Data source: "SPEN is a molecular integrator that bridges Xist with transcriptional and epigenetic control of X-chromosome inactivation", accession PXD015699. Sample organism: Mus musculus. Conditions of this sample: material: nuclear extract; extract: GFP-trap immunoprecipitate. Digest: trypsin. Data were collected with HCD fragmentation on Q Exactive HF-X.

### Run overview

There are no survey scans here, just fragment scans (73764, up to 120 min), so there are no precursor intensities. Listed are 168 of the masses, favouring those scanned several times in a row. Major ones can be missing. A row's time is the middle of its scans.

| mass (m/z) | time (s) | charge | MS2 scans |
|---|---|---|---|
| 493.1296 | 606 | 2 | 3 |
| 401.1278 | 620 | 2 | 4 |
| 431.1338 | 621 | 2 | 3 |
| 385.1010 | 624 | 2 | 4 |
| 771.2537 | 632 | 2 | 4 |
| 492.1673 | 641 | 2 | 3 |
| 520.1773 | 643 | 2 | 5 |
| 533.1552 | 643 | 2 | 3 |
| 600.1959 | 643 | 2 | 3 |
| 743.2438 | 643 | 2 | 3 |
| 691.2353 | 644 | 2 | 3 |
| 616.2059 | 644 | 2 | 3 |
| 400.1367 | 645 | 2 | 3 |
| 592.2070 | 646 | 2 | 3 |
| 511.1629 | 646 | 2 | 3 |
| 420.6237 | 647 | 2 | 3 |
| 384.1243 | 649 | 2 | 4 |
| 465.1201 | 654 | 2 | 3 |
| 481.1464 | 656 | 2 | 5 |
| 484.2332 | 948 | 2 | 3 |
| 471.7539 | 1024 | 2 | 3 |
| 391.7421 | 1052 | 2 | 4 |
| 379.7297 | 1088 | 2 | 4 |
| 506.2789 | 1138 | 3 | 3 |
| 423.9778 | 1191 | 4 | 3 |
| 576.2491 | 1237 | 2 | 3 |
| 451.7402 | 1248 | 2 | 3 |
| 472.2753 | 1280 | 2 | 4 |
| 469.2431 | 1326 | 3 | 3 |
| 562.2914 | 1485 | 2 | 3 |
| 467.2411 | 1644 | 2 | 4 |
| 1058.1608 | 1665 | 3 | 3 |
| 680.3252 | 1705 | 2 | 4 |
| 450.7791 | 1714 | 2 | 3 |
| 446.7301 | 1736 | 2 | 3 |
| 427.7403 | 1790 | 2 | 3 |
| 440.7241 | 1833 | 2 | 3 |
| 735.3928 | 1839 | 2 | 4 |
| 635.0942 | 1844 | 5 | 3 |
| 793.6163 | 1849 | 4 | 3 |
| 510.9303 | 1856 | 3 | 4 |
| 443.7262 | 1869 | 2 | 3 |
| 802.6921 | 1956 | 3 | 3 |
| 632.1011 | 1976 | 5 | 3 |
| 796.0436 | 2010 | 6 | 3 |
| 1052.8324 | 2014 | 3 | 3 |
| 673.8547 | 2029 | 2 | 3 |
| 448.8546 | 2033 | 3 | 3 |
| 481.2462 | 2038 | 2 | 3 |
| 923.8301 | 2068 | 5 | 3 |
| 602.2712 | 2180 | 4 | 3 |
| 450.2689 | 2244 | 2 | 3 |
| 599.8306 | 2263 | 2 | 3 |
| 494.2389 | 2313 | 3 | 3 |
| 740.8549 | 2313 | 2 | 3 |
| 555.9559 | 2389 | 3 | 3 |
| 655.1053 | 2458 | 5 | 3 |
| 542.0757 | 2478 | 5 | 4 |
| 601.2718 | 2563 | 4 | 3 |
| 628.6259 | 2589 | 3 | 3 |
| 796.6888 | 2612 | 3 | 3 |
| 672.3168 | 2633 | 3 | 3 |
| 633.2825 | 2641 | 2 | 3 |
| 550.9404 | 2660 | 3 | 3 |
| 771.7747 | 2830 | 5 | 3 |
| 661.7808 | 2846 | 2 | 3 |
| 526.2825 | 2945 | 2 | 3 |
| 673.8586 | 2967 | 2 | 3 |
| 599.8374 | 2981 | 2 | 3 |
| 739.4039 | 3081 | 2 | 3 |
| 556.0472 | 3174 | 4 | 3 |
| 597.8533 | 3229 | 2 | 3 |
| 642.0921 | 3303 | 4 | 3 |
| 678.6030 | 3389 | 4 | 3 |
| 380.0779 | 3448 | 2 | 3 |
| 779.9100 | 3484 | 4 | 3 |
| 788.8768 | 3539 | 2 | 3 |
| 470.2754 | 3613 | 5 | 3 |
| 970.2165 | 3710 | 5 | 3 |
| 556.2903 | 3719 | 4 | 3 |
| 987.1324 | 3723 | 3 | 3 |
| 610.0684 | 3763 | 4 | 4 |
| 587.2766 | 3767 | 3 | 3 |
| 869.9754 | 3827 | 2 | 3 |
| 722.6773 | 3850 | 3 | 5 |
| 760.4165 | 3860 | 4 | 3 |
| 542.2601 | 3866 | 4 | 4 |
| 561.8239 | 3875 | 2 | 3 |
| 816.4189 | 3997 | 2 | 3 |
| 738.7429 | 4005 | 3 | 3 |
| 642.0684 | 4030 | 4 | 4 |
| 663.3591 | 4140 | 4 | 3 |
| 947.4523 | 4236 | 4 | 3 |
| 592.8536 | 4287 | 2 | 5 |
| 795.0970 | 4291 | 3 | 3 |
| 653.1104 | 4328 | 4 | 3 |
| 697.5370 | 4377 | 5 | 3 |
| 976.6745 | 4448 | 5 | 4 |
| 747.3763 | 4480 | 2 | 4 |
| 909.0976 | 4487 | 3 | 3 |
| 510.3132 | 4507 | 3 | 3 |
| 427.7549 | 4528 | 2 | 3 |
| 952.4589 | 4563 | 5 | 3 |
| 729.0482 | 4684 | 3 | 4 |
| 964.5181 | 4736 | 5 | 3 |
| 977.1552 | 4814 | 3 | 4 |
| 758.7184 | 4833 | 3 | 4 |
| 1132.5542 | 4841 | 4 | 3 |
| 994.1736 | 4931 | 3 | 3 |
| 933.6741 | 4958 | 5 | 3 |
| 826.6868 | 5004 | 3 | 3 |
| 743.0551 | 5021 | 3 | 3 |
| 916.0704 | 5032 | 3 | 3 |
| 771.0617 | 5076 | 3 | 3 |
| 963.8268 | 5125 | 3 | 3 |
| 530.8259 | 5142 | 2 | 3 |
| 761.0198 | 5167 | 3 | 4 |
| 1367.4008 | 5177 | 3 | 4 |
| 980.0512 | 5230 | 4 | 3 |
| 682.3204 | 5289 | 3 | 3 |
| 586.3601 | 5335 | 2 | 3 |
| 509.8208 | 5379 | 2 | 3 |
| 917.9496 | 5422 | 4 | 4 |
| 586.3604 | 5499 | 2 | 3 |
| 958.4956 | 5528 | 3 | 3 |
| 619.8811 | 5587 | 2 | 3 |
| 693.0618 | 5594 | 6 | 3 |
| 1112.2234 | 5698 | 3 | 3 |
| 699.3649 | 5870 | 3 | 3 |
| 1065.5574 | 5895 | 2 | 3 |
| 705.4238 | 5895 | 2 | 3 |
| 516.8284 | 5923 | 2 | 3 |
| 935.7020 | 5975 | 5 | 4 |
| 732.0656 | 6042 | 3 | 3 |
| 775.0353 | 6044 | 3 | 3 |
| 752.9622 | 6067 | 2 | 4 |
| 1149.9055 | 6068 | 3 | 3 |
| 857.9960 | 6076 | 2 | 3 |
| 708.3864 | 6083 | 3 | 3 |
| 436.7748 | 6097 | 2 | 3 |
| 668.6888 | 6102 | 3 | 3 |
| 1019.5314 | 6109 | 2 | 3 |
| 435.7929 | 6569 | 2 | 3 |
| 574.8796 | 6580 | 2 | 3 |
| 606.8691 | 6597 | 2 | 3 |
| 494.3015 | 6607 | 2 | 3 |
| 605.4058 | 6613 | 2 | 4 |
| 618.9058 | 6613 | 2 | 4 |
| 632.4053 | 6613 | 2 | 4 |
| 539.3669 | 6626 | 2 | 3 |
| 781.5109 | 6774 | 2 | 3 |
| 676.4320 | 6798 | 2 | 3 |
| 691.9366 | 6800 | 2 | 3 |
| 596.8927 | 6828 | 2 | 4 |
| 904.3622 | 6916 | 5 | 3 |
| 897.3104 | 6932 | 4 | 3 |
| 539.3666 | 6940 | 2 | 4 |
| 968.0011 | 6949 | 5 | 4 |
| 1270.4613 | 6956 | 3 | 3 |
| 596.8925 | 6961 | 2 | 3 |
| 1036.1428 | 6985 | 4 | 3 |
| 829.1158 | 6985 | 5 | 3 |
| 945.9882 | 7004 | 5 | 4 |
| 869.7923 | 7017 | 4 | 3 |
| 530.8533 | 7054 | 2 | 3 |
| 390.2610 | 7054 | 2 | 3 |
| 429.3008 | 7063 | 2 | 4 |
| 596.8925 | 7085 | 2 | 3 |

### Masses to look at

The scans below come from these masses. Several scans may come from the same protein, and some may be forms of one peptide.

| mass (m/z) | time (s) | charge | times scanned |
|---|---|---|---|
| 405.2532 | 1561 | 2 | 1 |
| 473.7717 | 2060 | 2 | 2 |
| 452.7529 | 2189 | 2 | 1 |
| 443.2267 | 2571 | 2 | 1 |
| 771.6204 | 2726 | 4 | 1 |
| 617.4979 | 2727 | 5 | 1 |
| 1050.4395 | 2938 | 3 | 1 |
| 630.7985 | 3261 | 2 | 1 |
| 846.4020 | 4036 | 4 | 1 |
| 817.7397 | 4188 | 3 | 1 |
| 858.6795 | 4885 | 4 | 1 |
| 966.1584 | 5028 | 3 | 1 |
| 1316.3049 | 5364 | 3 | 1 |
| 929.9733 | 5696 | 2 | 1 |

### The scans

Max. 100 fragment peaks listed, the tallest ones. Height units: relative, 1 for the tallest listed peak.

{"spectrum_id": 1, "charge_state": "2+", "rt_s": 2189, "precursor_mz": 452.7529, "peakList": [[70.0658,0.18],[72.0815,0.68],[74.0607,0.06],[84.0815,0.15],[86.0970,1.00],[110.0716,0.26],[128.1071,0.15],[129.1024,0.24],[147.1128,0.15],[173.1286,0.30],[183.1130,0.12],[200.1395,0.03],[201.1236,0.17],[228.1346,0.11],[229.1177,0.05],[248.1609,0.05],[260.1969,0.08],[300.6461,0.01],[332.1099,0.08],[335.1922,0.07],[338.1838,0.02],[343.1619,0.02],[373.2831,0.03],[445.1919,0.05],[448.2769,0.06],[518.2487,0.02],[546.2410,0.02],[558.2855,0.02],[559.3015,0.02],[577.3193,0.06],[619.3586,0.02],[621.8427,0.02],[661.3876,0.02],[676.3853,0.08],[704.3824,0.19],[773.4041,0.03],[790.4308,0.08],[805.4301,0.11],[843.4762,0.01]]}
Leading candidate: VTSEDILK (secure)
What each peak is: {"72.0815": "Imm-V", "74.0607": "Imm-T", "84.0815": "Imm-K-NH3", "86.0970": "Imm-L/I", "129.1024": "y1-H2O", "147.1128": "y1", "173.1286": "a2", "183.1130": "b2-H2O", "201.1236": "b2", "229.1177": "int(DI)", "260.1969": "y2", "332.1099": "int(SED)", "373.2831": "y3", "445.1919": "int(SEDI)", "704.3824": "y6", "805.4301": "y7"}
Likely also present: INVELSTK, 2+, precursor 452.26. Ions: b2 228.1346, y2 248.1609, y3 335.1922, y4 448.2769, y5 577.3193, y6 676.3853, y7 790.4308

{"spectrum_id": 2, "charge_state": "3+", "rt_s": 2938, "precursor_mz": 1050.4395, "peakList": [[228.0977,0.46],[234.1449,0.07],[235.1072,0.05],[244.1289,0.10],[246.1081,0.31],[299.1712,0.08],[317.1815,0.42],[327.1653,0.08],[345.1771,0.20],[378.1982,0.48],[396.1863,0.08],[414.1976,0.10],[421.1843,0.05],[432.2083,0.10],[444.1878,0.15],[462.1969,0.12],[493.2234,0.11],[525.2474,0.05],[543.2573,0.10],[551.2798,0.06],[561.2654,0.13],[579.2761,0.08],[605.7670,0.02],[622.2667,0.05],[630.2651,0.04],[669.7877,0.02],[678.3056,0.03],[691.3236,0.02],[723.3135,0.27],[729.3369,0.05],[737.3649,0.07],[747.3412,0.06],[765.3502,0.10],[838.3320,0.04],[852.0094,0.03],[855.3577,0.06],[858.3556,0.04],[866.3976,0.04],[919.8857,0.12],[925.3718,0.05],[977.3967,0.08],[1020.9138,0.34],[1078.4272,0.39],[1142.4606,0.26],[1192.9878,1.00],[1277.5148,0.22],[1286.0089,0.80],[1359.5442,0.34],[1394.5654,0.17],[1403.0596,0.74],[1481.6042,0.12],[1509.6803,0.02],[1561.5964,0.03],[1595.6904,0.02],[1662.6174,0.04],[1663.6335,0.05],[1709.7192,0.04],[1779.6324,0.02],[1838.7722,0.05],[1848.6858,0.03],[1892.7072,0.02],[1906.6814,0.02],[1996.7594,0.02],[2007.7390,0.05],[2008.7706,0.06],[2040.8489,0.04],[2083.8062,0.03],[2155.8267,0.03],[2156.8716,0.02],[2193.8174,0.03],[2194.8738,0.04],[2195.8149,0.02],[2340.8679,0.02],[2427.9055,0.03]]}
Leading candidate: STGVSFWTQDSDENEQERQSDTEDGSSK (secure)
What each peak is: {"228.0977": "b3-H2O", "234.1449": "y2", "235.1072": "int(SF)", "244.1289": "int(GVS)", "246.1081": "b3", "317.1815": "a4", "327.1653": "b4-H2O", "345.1771": "b4", "378.1982": "y4", "414.1976": "b5-H2O", "421.1843": "int(SFW)", "432.2083": "b5", "493.2234": "y5", "551.2798": "a6", "561.2654": "b6-H2O", "579.2761": "b6", "622.2667": "y6", "669.7877": "y12^2+", "723.3135": "y7", "737.3649": "a7", "747.3412": "b7-H2O", "765.3502": "b7", "838.3320": "y8", "855.3577": "y15^2+", "866.3976": "b8", "919.8857": "y16^2+", "925.3718": "y9", "977.3967": "y17^2+", "1020.9138": "y18^2+", "1078.4272": "y19^2+", "1142.4606": "y20^2+", "1192.9878": "y21^2+", "1277.5148": "y22-NH3^2+", "1286.0089": "y22^2+", "1359.5442": "y23^2+", "1394.5654": "y24-NH3^2+", "1403.0596": "y24^2+", "1595.6904": "y14", "1709.7192": "y15", "1838.7722": "y16", "2040.8489": "y18", "2155.8267": "y19"}

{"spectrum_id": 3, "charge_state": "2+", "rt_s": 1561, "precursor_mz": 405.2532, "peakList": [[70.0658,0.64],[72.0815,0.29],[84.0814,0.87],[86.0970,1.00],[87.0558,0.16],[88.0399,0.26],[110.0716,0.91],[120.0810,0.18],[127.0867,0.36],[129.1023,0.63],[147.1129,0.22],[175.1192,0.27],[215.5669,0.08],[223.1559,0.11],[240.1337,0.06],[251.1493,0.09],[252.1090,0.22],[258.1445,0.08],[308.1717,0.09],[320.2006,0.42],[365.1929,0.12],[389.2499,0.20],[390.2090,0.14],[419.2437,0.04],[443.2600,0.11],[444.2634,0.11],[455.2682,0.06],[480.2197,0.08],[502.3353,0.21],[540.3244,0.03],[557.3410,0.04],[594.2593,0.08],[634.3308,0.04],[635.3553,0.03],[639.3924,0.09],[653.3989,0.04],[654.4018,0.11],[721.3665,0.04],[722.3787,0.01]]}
Leading candidate: AVHILTR (probable)
What each peak is: {"72.0815": "Imm-V", "86.0970": "Imm-L/I", "110.0716": "Imm-H", "175.1192": "y1", "223.1559": "int(HI-CO)", "251.1493": "int(HI)", "308.1717": "b3", "320.2006": "y5^2+", "389.2499": "y3", "502.3353": "y4", "639.3924": "y5"}
Likely also present: HNLDNLLQQHKQK, 4+, precursor 404.72. Ions: y1 147.1129, b2 252.1090, b3 365.1929, b4 480.2197, y4 540.3244, b5 594.2593

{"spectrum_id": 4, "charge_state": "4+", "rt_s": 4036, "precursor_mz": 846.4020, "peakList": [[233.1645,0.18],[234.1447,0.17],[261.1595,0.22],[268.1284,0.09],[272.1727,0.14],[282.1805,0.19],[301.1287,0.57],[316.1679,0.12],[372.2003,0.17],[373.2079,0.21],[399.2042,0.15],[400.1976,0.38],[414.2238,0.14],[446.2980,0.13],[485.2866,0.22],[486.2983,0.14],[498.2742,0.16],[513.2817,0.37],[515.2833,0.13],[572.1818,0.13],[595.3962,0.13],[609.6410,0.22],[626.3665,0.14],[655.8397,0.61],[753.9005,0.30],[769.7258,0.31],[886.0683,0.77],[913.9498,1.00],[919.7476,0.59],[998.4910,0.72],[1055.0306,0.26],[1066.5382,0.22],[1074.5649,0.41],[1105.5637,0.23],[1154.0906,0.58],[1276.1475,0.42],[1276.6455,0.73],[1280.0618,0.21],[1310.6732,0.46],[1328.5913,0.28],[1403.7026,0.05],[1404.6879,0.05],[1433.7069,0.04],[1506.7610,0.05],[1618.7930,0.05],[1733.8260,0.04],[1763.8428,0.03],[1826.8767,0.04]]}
Leading candidate: GGWVLITPDEDDEEPEEEDQEIKDKTLPR (probable)
What each peak is: {"272.1727": "y2", "301.1287": "b3", "372.2003": "a4", "400.1976": "b4", "485.2866": "a5", "486.2983": "y4", "513.2817": "b5", "572.1818": "int(PDEDD)", "609.6410": "y15^3+", "626.3665": "b6", "886.0683": "y22^3+", "913.9498": "y15^2+", "919.7476": "y23^3+", "1280.0618": "y21^2+", "1328.5913": "y22^2+"}

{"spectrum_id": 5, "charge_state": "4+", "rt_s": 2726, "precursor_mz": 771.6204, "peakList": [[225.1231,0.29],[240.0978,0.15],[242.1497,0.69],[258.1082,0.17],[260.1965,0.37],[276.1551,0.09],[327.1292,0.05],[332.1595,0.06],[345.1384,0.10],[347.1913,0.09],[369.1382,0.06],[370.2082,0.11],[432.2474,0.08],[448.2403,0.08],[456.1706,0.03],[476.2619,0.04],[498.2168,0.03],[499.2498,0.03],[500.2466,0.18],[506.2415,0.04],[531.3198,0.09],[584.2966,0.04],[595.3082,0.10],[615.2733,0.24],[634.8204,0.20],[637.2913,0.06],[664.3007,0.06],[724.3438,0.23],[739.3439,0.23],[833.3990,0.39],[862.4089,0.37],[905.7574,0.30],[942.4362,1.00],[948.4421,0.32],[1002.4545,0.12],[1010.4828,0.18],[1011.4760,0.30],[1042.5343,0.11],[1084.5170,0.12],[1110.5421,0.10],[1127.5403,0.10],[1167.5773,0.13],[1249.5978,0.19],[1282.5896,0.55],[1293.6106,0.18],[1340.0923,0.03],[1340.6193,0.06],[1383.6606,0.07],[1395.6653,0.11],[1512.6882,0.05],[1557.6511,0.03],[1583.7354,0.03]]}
Leading candidate: LQQESPFSFHGNKAEDTSEKVEFTAEK (secure)
What each peak is: {"225.1231": "b2-NH3", "240.0978": "int(QE-H2O)", "242.1497": "b2", "258.1082": "int(QE)", "276.1551": "y2", "327.1292": "int(QES-H2O)", "332.1595": "int(SPF)", "345.1384": "int(QES)", "347.1913": "y3", "370.2082": "b3", "448.2403": "y4", "476.2619": "y8^2+", "499.2498": "b4", "584.2966": "y10^2+", "595.3082": "y5", "634.8204": "y11^2+", "724.3438": "y6", "833.3990": "y22^3+", "862.4089": "y23^3+", "1002.4545": "b18^2+", "1010.4828": "y18^2+", "1127.5403": "y20^2+", "1167.5773": "y10", "1249.5978": "y22^2+", "1383.6606": "y12", "1583.7354": "y14"}
Likely also present: REVDDLGPEVGDIK, 2+, precursor 771.39. Ions: y2 260.1965, y4 432.2474, b4 500.2466, b5 615.2733, b9 1011.4760, y10 1042.5343, b10 1110.5421, b12 1282.5896, b13 1395.6653

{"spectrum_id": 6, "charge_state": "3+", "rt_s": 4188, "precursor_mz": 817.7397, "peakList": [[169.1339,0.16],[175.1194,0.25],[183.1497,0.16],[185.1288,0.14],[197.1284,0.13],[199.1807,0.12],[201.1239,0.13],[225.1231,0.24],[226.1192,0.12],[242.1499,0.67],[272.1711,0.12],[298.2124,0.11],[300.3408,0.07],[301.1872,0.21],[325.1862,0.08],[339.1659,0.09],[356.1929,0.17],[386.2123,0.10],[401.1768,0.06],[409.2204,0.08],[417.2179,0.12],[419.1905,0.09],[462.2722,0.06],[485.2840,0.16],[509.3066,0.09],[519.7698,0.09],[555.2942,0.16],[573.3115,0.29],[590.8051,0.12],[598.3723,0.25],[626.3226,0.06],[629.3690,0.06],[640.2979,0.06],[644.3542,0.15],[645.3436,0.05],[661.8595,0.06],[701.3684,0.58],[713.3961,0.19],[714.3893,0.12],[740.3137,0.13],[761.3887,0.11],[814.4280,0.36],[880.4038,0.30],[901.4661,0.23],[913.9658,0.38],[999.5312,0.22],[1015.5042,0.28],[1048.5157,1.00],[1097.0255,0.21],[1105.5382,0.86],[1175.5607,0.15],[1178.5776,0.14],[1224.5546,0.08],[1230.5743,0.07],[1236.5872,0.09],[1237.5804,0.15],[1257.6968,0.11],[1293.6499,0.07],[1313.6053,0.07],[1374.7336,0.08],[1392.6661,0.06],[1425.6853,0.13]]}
Leading candidate: LQNPGDMRFTLYNSTDLVNPR (secure)
What each peak is: {"175.1194": "y1", "225.1231": "b2-NH3", "242.1499": "b2", "272.1711": "y2", "339.1659": "b3-NH3", "356.1929": "b3", "386.2123": "y3", "485.2840": "y4", "598.3723": "y5", "713.3961": "y6", "761.3887": "y13-H2O^2+", "901.4661": "y8", "913.9658": "y15^2+", "1015.5042": "y9", "1048.5157": "y18^2+", "1097.0255": "y19-NH3^2+", "1105.5382": "y19^2+", "1178.5776": "y10"}

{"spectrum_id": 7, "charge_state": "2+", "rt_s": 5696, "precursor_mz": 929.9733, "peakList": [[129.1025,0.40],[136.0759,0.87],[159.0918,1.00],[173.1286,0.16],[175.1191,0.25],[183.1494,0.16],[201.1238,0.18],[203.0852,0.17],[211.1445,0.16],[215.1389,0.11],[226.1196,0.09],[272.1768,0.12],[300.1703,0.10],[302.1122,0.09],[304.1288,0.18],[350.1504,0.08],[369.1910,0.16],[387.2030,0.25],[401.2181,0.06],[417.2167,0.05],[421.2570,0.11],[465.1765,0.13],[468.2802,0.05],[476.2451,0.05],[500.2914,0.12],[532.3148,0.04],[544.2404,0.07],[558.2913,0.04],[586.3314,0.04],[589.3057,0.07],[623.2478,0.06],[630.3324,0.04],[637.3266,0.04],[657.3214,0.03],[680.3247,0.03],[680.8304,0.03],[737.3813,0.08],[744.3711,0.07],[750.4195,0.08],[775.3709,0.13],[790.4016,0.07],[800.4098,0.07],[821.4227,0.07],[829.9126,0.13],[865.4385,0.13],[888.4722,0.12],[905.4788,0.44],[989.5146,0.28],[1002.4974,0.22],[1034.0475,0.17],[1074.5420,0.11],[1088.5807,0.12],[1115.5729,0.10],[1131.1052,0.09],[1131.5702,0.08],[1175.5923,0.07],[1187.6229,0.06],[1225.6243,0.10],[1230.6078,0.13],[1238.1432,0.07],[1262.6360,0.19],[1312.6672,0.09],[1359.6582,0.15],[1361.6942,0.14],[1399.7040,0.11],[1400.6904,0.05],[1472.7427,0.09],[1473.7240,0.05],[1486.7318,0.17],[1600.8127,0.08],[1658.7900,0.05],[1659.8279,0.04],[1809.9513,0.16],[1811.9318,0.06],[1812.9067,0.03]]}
Leading candidate: SIWLEDIHDLTDVFR (secure)
What each peak is: {"159.0918": "Imm-W", "173.1286": "a2", "175.1191": "y1", "201.1238": "b2", "369.1910": "b3-H2O", "387.2030": "b3", "421.2570": "y3", "500.2914": "b4", "544.2404": "int(WLED)", "558.2913": "y9^2+", "637.3266": "y5", "680.3247": "y11^2+", "680.8304": "y11^2+ M+1", "744.3711": "b6", "750.4195": "y6", "829.9126": "y13^2+", "865.4385": "y7", "1002.4974": "y8", "1115.5729": "y9", "1230.6078": "y10", "1359.6582": "y11", "1472.7427": "y12", "1658.7900": "y13"}

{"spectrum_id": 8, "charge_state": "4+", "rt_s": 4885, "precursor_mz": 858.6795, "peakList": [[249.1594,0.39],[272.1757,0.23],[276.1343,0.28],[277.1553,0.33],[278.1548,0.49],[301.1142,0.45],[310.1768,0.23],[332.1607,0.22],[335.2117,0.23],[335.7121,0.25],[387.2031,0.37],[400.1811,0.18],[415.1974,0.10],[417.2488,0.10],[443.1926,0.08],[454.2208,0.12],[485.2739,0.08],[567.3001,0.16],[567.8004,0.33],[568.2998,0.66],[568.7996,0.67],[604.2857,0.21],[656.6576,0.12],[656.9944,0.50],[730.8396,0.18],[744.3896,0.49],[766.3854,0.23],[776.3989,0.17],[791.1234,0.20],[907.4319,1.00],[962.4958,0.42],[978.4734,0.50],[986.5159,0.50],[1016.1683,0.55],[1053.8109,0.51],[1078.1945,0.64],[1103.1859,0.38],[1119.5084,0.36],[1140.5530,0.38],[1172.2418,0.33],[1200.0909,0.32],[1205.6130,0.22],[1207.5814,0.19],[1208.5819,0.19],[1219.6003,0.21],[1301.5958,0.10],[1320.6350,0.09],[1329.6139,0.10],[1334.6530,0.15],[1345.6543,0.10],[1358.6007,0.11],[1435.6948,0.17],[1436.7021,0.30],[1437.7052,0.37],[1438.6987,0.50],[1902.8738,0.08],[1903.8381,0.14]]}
Leading candidate: SIWLEDIHDLTDVFRTDKKPDPANWEYK (probable)
What each peak is: {"310.1768": "y2", "387.2031": "b3", "454.2208": "y7^2+", "907.4319": "y7", "962.4958": "b16-H2O^2+", "1119.5084": "y9", "1205.6130": "b20^2+", "1219.6003": "y20^2+", "1438.6987": "b12"}

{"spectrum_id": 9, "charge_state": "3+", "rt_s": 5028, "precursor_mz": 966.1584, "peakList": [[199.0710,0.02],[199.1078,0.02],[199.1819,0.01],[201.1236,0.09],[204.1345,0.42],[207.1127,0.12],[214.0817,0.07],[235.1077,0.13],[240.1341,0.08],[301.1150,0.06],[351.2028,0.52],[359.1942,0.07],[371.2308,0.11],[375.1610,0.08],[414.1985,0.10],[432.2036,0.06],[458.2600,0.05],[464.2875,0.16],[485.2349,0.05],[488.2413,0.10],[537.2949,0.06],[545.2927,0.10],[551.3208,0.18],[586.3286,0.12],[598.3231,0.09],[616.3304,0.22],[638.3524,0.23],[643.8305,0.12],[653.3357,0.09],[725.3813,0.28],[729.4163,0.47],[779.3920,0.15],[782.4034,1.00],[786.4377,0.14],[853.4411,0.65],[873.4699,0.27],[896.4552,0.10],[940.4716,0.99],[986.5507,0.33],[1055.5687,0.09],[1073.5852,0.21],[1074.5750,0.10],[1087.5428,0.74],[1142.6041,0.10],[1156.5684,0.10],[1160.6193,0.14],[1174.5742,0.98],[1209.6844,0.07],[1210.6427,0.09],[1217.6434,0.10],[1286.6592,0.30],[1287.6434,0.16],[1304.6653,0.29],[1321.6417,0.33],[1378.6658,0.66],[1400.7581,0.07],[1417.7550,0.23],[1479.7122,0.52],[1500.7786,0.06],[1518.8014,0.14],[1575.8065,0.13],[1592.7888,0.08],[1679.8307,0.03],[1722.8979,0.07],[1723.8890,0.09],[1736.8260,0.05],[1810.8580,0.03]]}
Leading candidate: KIESSALGSLSSGSLTGFSFSAGSSSLFGK (secure)
What each peak is: {"201.1236": "int(SL)", "204.1345": "y2", "207.1127": "int(FS-CO)", "235.1077": "int(FS)", "351.2028": "y3", "359.1942": "int(SSAL)", "371.2308": "b3", "458.2600": "b4", "464.2875": "y4", "537.2949": "b11^2+", "545.2927": "b5", "551.3208": "y5", "598.3231": "b6-H2O", "616.3304": "b6", "638.3524": "y6", "643.8305": "b14-H2O^2+", "725.3813": "y7", "729.4163": "b7", "782.4034": "y8", "786.4377": "b8", "853.4411": "y9", "873.4699": "b9", "896.4552": "b19-H2O^2+", "940.4716": "y10", "986.5507": "b10", "1055.5687": "b11-H2O", "1073.5852": "b11", "1087.5428": "y11", "1142.6041": "b12-H2O", "1156.5684": "y12-H2O", "1160.6193": "b12", "1174.5742": "y12", "1217.6434": "b13", "1286.6592": "b14-H2O", "1287.6434": "b14-NH3", "1304.6653": "b14", "1321.6417": "y13", "1378.6658": "y14", "1417.7550": "b15", "1479.7122": "y15", "1500.7786": "b16-H2O", "1518.8014": "b16", "1575.8065": "b17", "1592.7888": "y16", "1679.8307": "y17", "1722.8979": "b18", "1723.8890": "b18 M+1"}

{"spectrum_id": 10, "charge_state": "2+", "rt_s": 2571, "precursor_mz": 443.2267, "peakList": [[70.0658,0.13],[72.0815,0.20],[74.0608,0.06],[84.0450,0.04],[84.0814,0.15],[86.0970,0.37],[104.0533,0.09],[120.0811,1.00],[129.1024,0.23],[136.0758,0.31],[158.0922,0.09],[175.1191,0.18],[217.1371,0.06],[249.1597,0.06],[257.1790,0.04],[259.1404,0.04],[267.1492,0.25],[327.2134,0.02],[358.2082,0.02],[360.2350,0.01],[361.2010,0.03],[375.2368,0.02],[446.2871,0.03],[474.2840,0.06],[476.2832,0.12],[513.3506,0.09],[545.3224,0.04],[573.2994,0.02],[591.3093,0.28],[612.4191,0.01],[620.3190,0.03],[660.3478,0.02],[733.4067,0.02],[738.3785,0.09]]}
Leading candidate: FFDTVTR (secure)
What each peak is: {"72.0815": "Imm-V", "74.0608": "Imm-T", "120.0811": "Imm-F", "158.0922": "y1-NH3", "175.1191": "y1", "259.1404": "y2-NH3", "267.1492": "a2", "358.2082": "y3-NH3", "375.2368": "y3", "476.2832": "y4", "573.2994": "y5-H2O", "591.3093": "y5", "738.3785": "y6"}

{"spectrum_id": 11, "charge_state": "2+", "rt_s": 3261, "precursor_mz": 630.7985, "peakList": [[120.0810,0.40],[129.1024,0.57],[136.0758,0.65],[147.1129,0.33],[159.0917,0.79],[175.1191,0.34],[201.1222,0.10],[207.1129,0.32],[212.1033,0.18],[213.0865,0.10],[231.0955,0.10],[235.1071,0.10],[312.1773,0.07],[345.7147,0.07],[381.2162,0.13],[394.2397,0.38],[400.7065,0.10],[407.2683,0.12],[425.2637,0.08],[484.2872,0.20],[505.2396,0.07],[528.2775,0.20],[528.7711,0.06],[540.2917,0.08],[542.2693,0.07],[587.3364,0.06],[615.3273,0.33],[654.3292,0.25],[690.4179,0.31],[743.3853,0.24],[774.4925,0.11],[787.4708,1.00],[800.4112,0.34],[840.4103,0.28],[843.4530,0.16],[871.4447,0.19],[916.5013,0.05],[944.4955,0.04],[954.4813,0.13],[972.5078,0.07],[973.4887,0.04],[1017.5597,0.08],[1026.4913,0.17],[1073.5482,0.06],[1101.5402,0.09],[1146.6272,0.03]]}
Leading candidate: AYWWNDLHR (secure)
What each peak is: {"136.0758": "Imm-Y", "159.0917": "Imm-W", "175.1191": "y1", "207.1129": "a2", "235.1071": "b2", "312.1773": "y2", "425.2637": "y3", "505.2396": "y7-NH3^2+", "540.2917": "y4", "654.3292": "y5", "840.4103": "y6", "1026.4913": "y7"}

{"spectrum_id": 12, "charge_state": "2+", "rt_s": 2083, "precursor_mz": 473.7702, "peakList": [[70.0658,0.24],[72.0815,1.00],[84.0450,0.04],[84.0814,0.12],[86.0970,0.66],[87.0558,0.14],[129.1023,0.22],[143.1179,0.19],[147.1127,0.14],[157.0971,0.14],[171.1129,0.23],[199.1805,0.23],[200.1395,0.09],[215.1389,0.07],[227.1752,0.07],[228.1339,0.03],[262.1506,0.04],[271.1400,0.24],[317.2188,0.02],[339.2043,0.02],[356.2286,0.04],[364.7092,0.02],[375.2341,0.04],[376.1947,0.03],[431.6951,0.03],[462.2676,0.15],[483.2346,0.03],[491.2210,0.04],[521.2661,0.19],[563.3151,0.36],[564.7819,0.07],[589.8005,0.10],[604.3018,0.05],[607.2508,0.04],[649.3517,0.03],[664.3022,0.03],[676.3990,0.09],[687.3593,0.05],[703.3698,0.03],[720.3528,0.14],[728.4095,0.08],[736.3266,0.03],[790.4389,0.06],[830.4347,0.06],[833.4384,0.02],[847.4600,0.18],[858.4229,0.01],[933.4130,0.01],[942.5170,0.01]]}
Leading candidate: VGNLTSLSR (secure)
What each peak is: {"72.0815": "Imm-V", "86.0970": "Imm-L/I", "87.0558": "Imm-N", "129.1023": "a2", "157.0971": "b2", "200.1395": "int(NL-CO)", "215.1389": "int(LT)", "228.1339": "int(NL)", "262.1506": "y2", "271.1400": "b3", "375.2341": "y3", "462.2676": "y4", "563.3151": "y5", "676.3990": "y6", "790.4389": "y7", "830.4347": "y8-NH3", "847.4600": "y8"}

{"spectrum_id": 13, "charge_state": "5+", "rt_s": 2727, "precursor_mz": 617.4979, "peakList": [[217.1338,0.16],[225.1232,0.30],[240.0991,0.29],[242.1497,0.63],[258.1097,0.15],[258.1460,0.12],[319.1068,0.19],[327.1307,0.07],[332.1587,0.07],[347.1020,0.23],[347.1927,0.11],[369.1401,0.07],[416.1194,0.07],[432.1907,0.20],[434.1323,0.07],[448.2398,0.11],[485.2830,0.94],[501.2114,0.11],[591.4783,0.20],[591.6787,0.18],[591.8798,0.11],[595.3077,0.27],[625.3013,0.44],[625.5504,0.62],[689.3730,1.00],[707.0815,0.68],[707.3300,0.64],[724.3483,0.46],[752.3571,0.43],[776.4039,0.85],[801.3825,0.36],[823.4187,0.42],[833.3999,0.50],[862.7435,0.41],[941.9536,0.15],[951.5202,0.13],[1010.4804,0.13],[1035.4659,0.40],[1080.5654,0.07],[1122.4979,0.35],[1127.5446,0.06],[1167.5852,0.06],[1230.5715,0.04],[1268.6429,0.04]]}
Same neutral mass as scan 5, at another charge and at about the same time. Recurring here: that scan's y3, y4, y5, y6, y10, y18^2+, y20^2+ and y22^3+.
Leading candidate: LQQESPFSFHGNKAEDTSEKVEFTAEK (secure)
What each peak is: {"225.1232": "b2-NH3", "242.1497": "b2", "258.1460": "y2-H2O", "332.1587": "int(SPF)", "347.1927": "y3", "448.2398": "y4", "595.3077": "y5", "707.3300": "y6-NH3", "724.3483": "y6", "823.4187": "y7", "833.3999": "y22^3+", "941.9536": "y17^2+", "951.5202": "y8", "1010.4804": "y18^2+", "1080.5654": "y9", "1122.4979": "b20-NH3^2+", "1127.5446": "y20^2+", "1167.5852": "y10", "1268.6429": "y11"}

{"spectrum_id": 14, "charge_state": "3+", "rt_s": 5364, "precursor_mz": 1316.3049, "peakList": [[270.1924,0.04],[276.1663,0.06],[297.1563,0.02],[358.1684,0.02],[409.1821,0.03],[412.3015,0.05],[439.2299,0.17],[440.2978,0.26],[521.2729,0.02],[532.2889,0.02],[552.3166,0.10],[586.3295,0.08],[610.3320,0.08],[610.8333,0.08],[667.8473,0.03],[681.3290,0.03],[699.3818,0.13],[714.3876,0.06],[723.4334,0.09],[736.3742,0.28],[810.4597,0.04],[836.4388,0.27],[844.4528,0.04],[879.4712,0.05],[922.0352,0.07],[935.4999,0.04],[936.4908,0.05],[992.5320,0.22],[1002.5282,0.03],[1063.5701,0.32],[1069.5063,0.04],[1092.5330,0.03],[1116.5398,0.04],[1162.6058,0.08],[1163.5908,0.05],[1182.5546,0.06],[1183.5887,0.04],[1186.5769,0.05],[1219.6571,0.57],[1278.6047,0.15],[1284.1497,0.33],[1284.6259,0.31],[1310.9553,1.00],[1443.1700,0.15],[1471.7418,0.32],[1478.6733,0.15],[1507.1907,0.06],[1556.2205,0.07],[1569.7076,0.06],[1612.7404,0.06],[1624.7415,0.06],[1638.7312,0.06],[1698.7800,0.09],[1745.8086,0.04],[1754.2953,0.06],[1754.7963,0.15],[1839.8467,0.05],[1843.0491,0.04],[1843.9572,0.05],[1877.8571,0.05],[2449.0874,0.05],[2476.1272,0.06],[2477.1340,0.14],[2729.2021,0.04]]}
Leading candidate: no confident match

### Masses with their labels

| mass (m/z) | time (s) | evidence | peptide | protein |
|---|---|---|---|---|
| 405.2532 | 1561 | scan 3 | AVHILTR | Nrde2 |
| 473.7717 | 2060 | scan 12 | VGNLTSLSR | Nrde2 |
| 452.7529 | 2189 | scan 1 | VTSEDILK | Polr1e |
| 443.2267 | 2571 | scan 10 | FFDTVTR | Nrde2 |
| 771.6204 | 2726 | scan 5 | LQQESPFSFHGNKAEDTSEKVEFTAEK | Nup50 |
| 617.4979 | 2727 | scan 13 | LQQESPFSFHGNKAEDTSEKVEFTAEK | Nup50 |
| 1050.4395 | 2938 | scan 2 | STGVSFWTQDSDENEQERQSDTEDGSSK | Ppp1r12a |
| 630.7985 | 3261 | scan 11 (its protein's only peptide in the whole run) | AYWWNDLHR | Calcoco2 (rests on one peptide) |
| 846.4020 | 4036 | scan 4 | GGWVLITPDEDDEEPEEEDQEIKDKTLPR | Nrde2 |
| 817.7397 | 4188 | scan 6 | LQNPGDMRFTLYNSTDLVNPR | Polr1e |
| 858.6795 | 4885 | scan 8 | SIWLEDIHDLTDVFRTDKKPDPANWEYK | Nrde2 |
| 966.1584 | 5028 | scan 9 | KIESSALGSLSSGSLTGFSFSAGSSSLFGK | Nup50 |
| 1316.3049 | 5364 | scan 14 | not assigned | - |
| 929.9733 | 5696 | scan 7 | SIWLEDIHDLTDVFR | Nrde2 |

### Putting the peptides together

- Scans 1 and 6: 2 peptides of DNA-directed RNA polymerase I subunit RPA49 (Polr1e, Q8K202). These scans cover residues 48-68 and 301-308 of its 482 residues.
- Scans 3, 4, 7, 8, 10 and 12: 6 peptides of Nuclear exosome regulator NRDE2 (Nrde2, Q80XC6). These scans cover residues 33-41, 158-185, 557-585, 854-860 and 1028-1034 of its 1172 residues.
- Scans 5, 9 and 13: 2 peptides of Nuclear pore complex protein Nup50 (Nup50, Q9JIH2). These scans cover residues 230-256 and 274-303 of its 466 residues.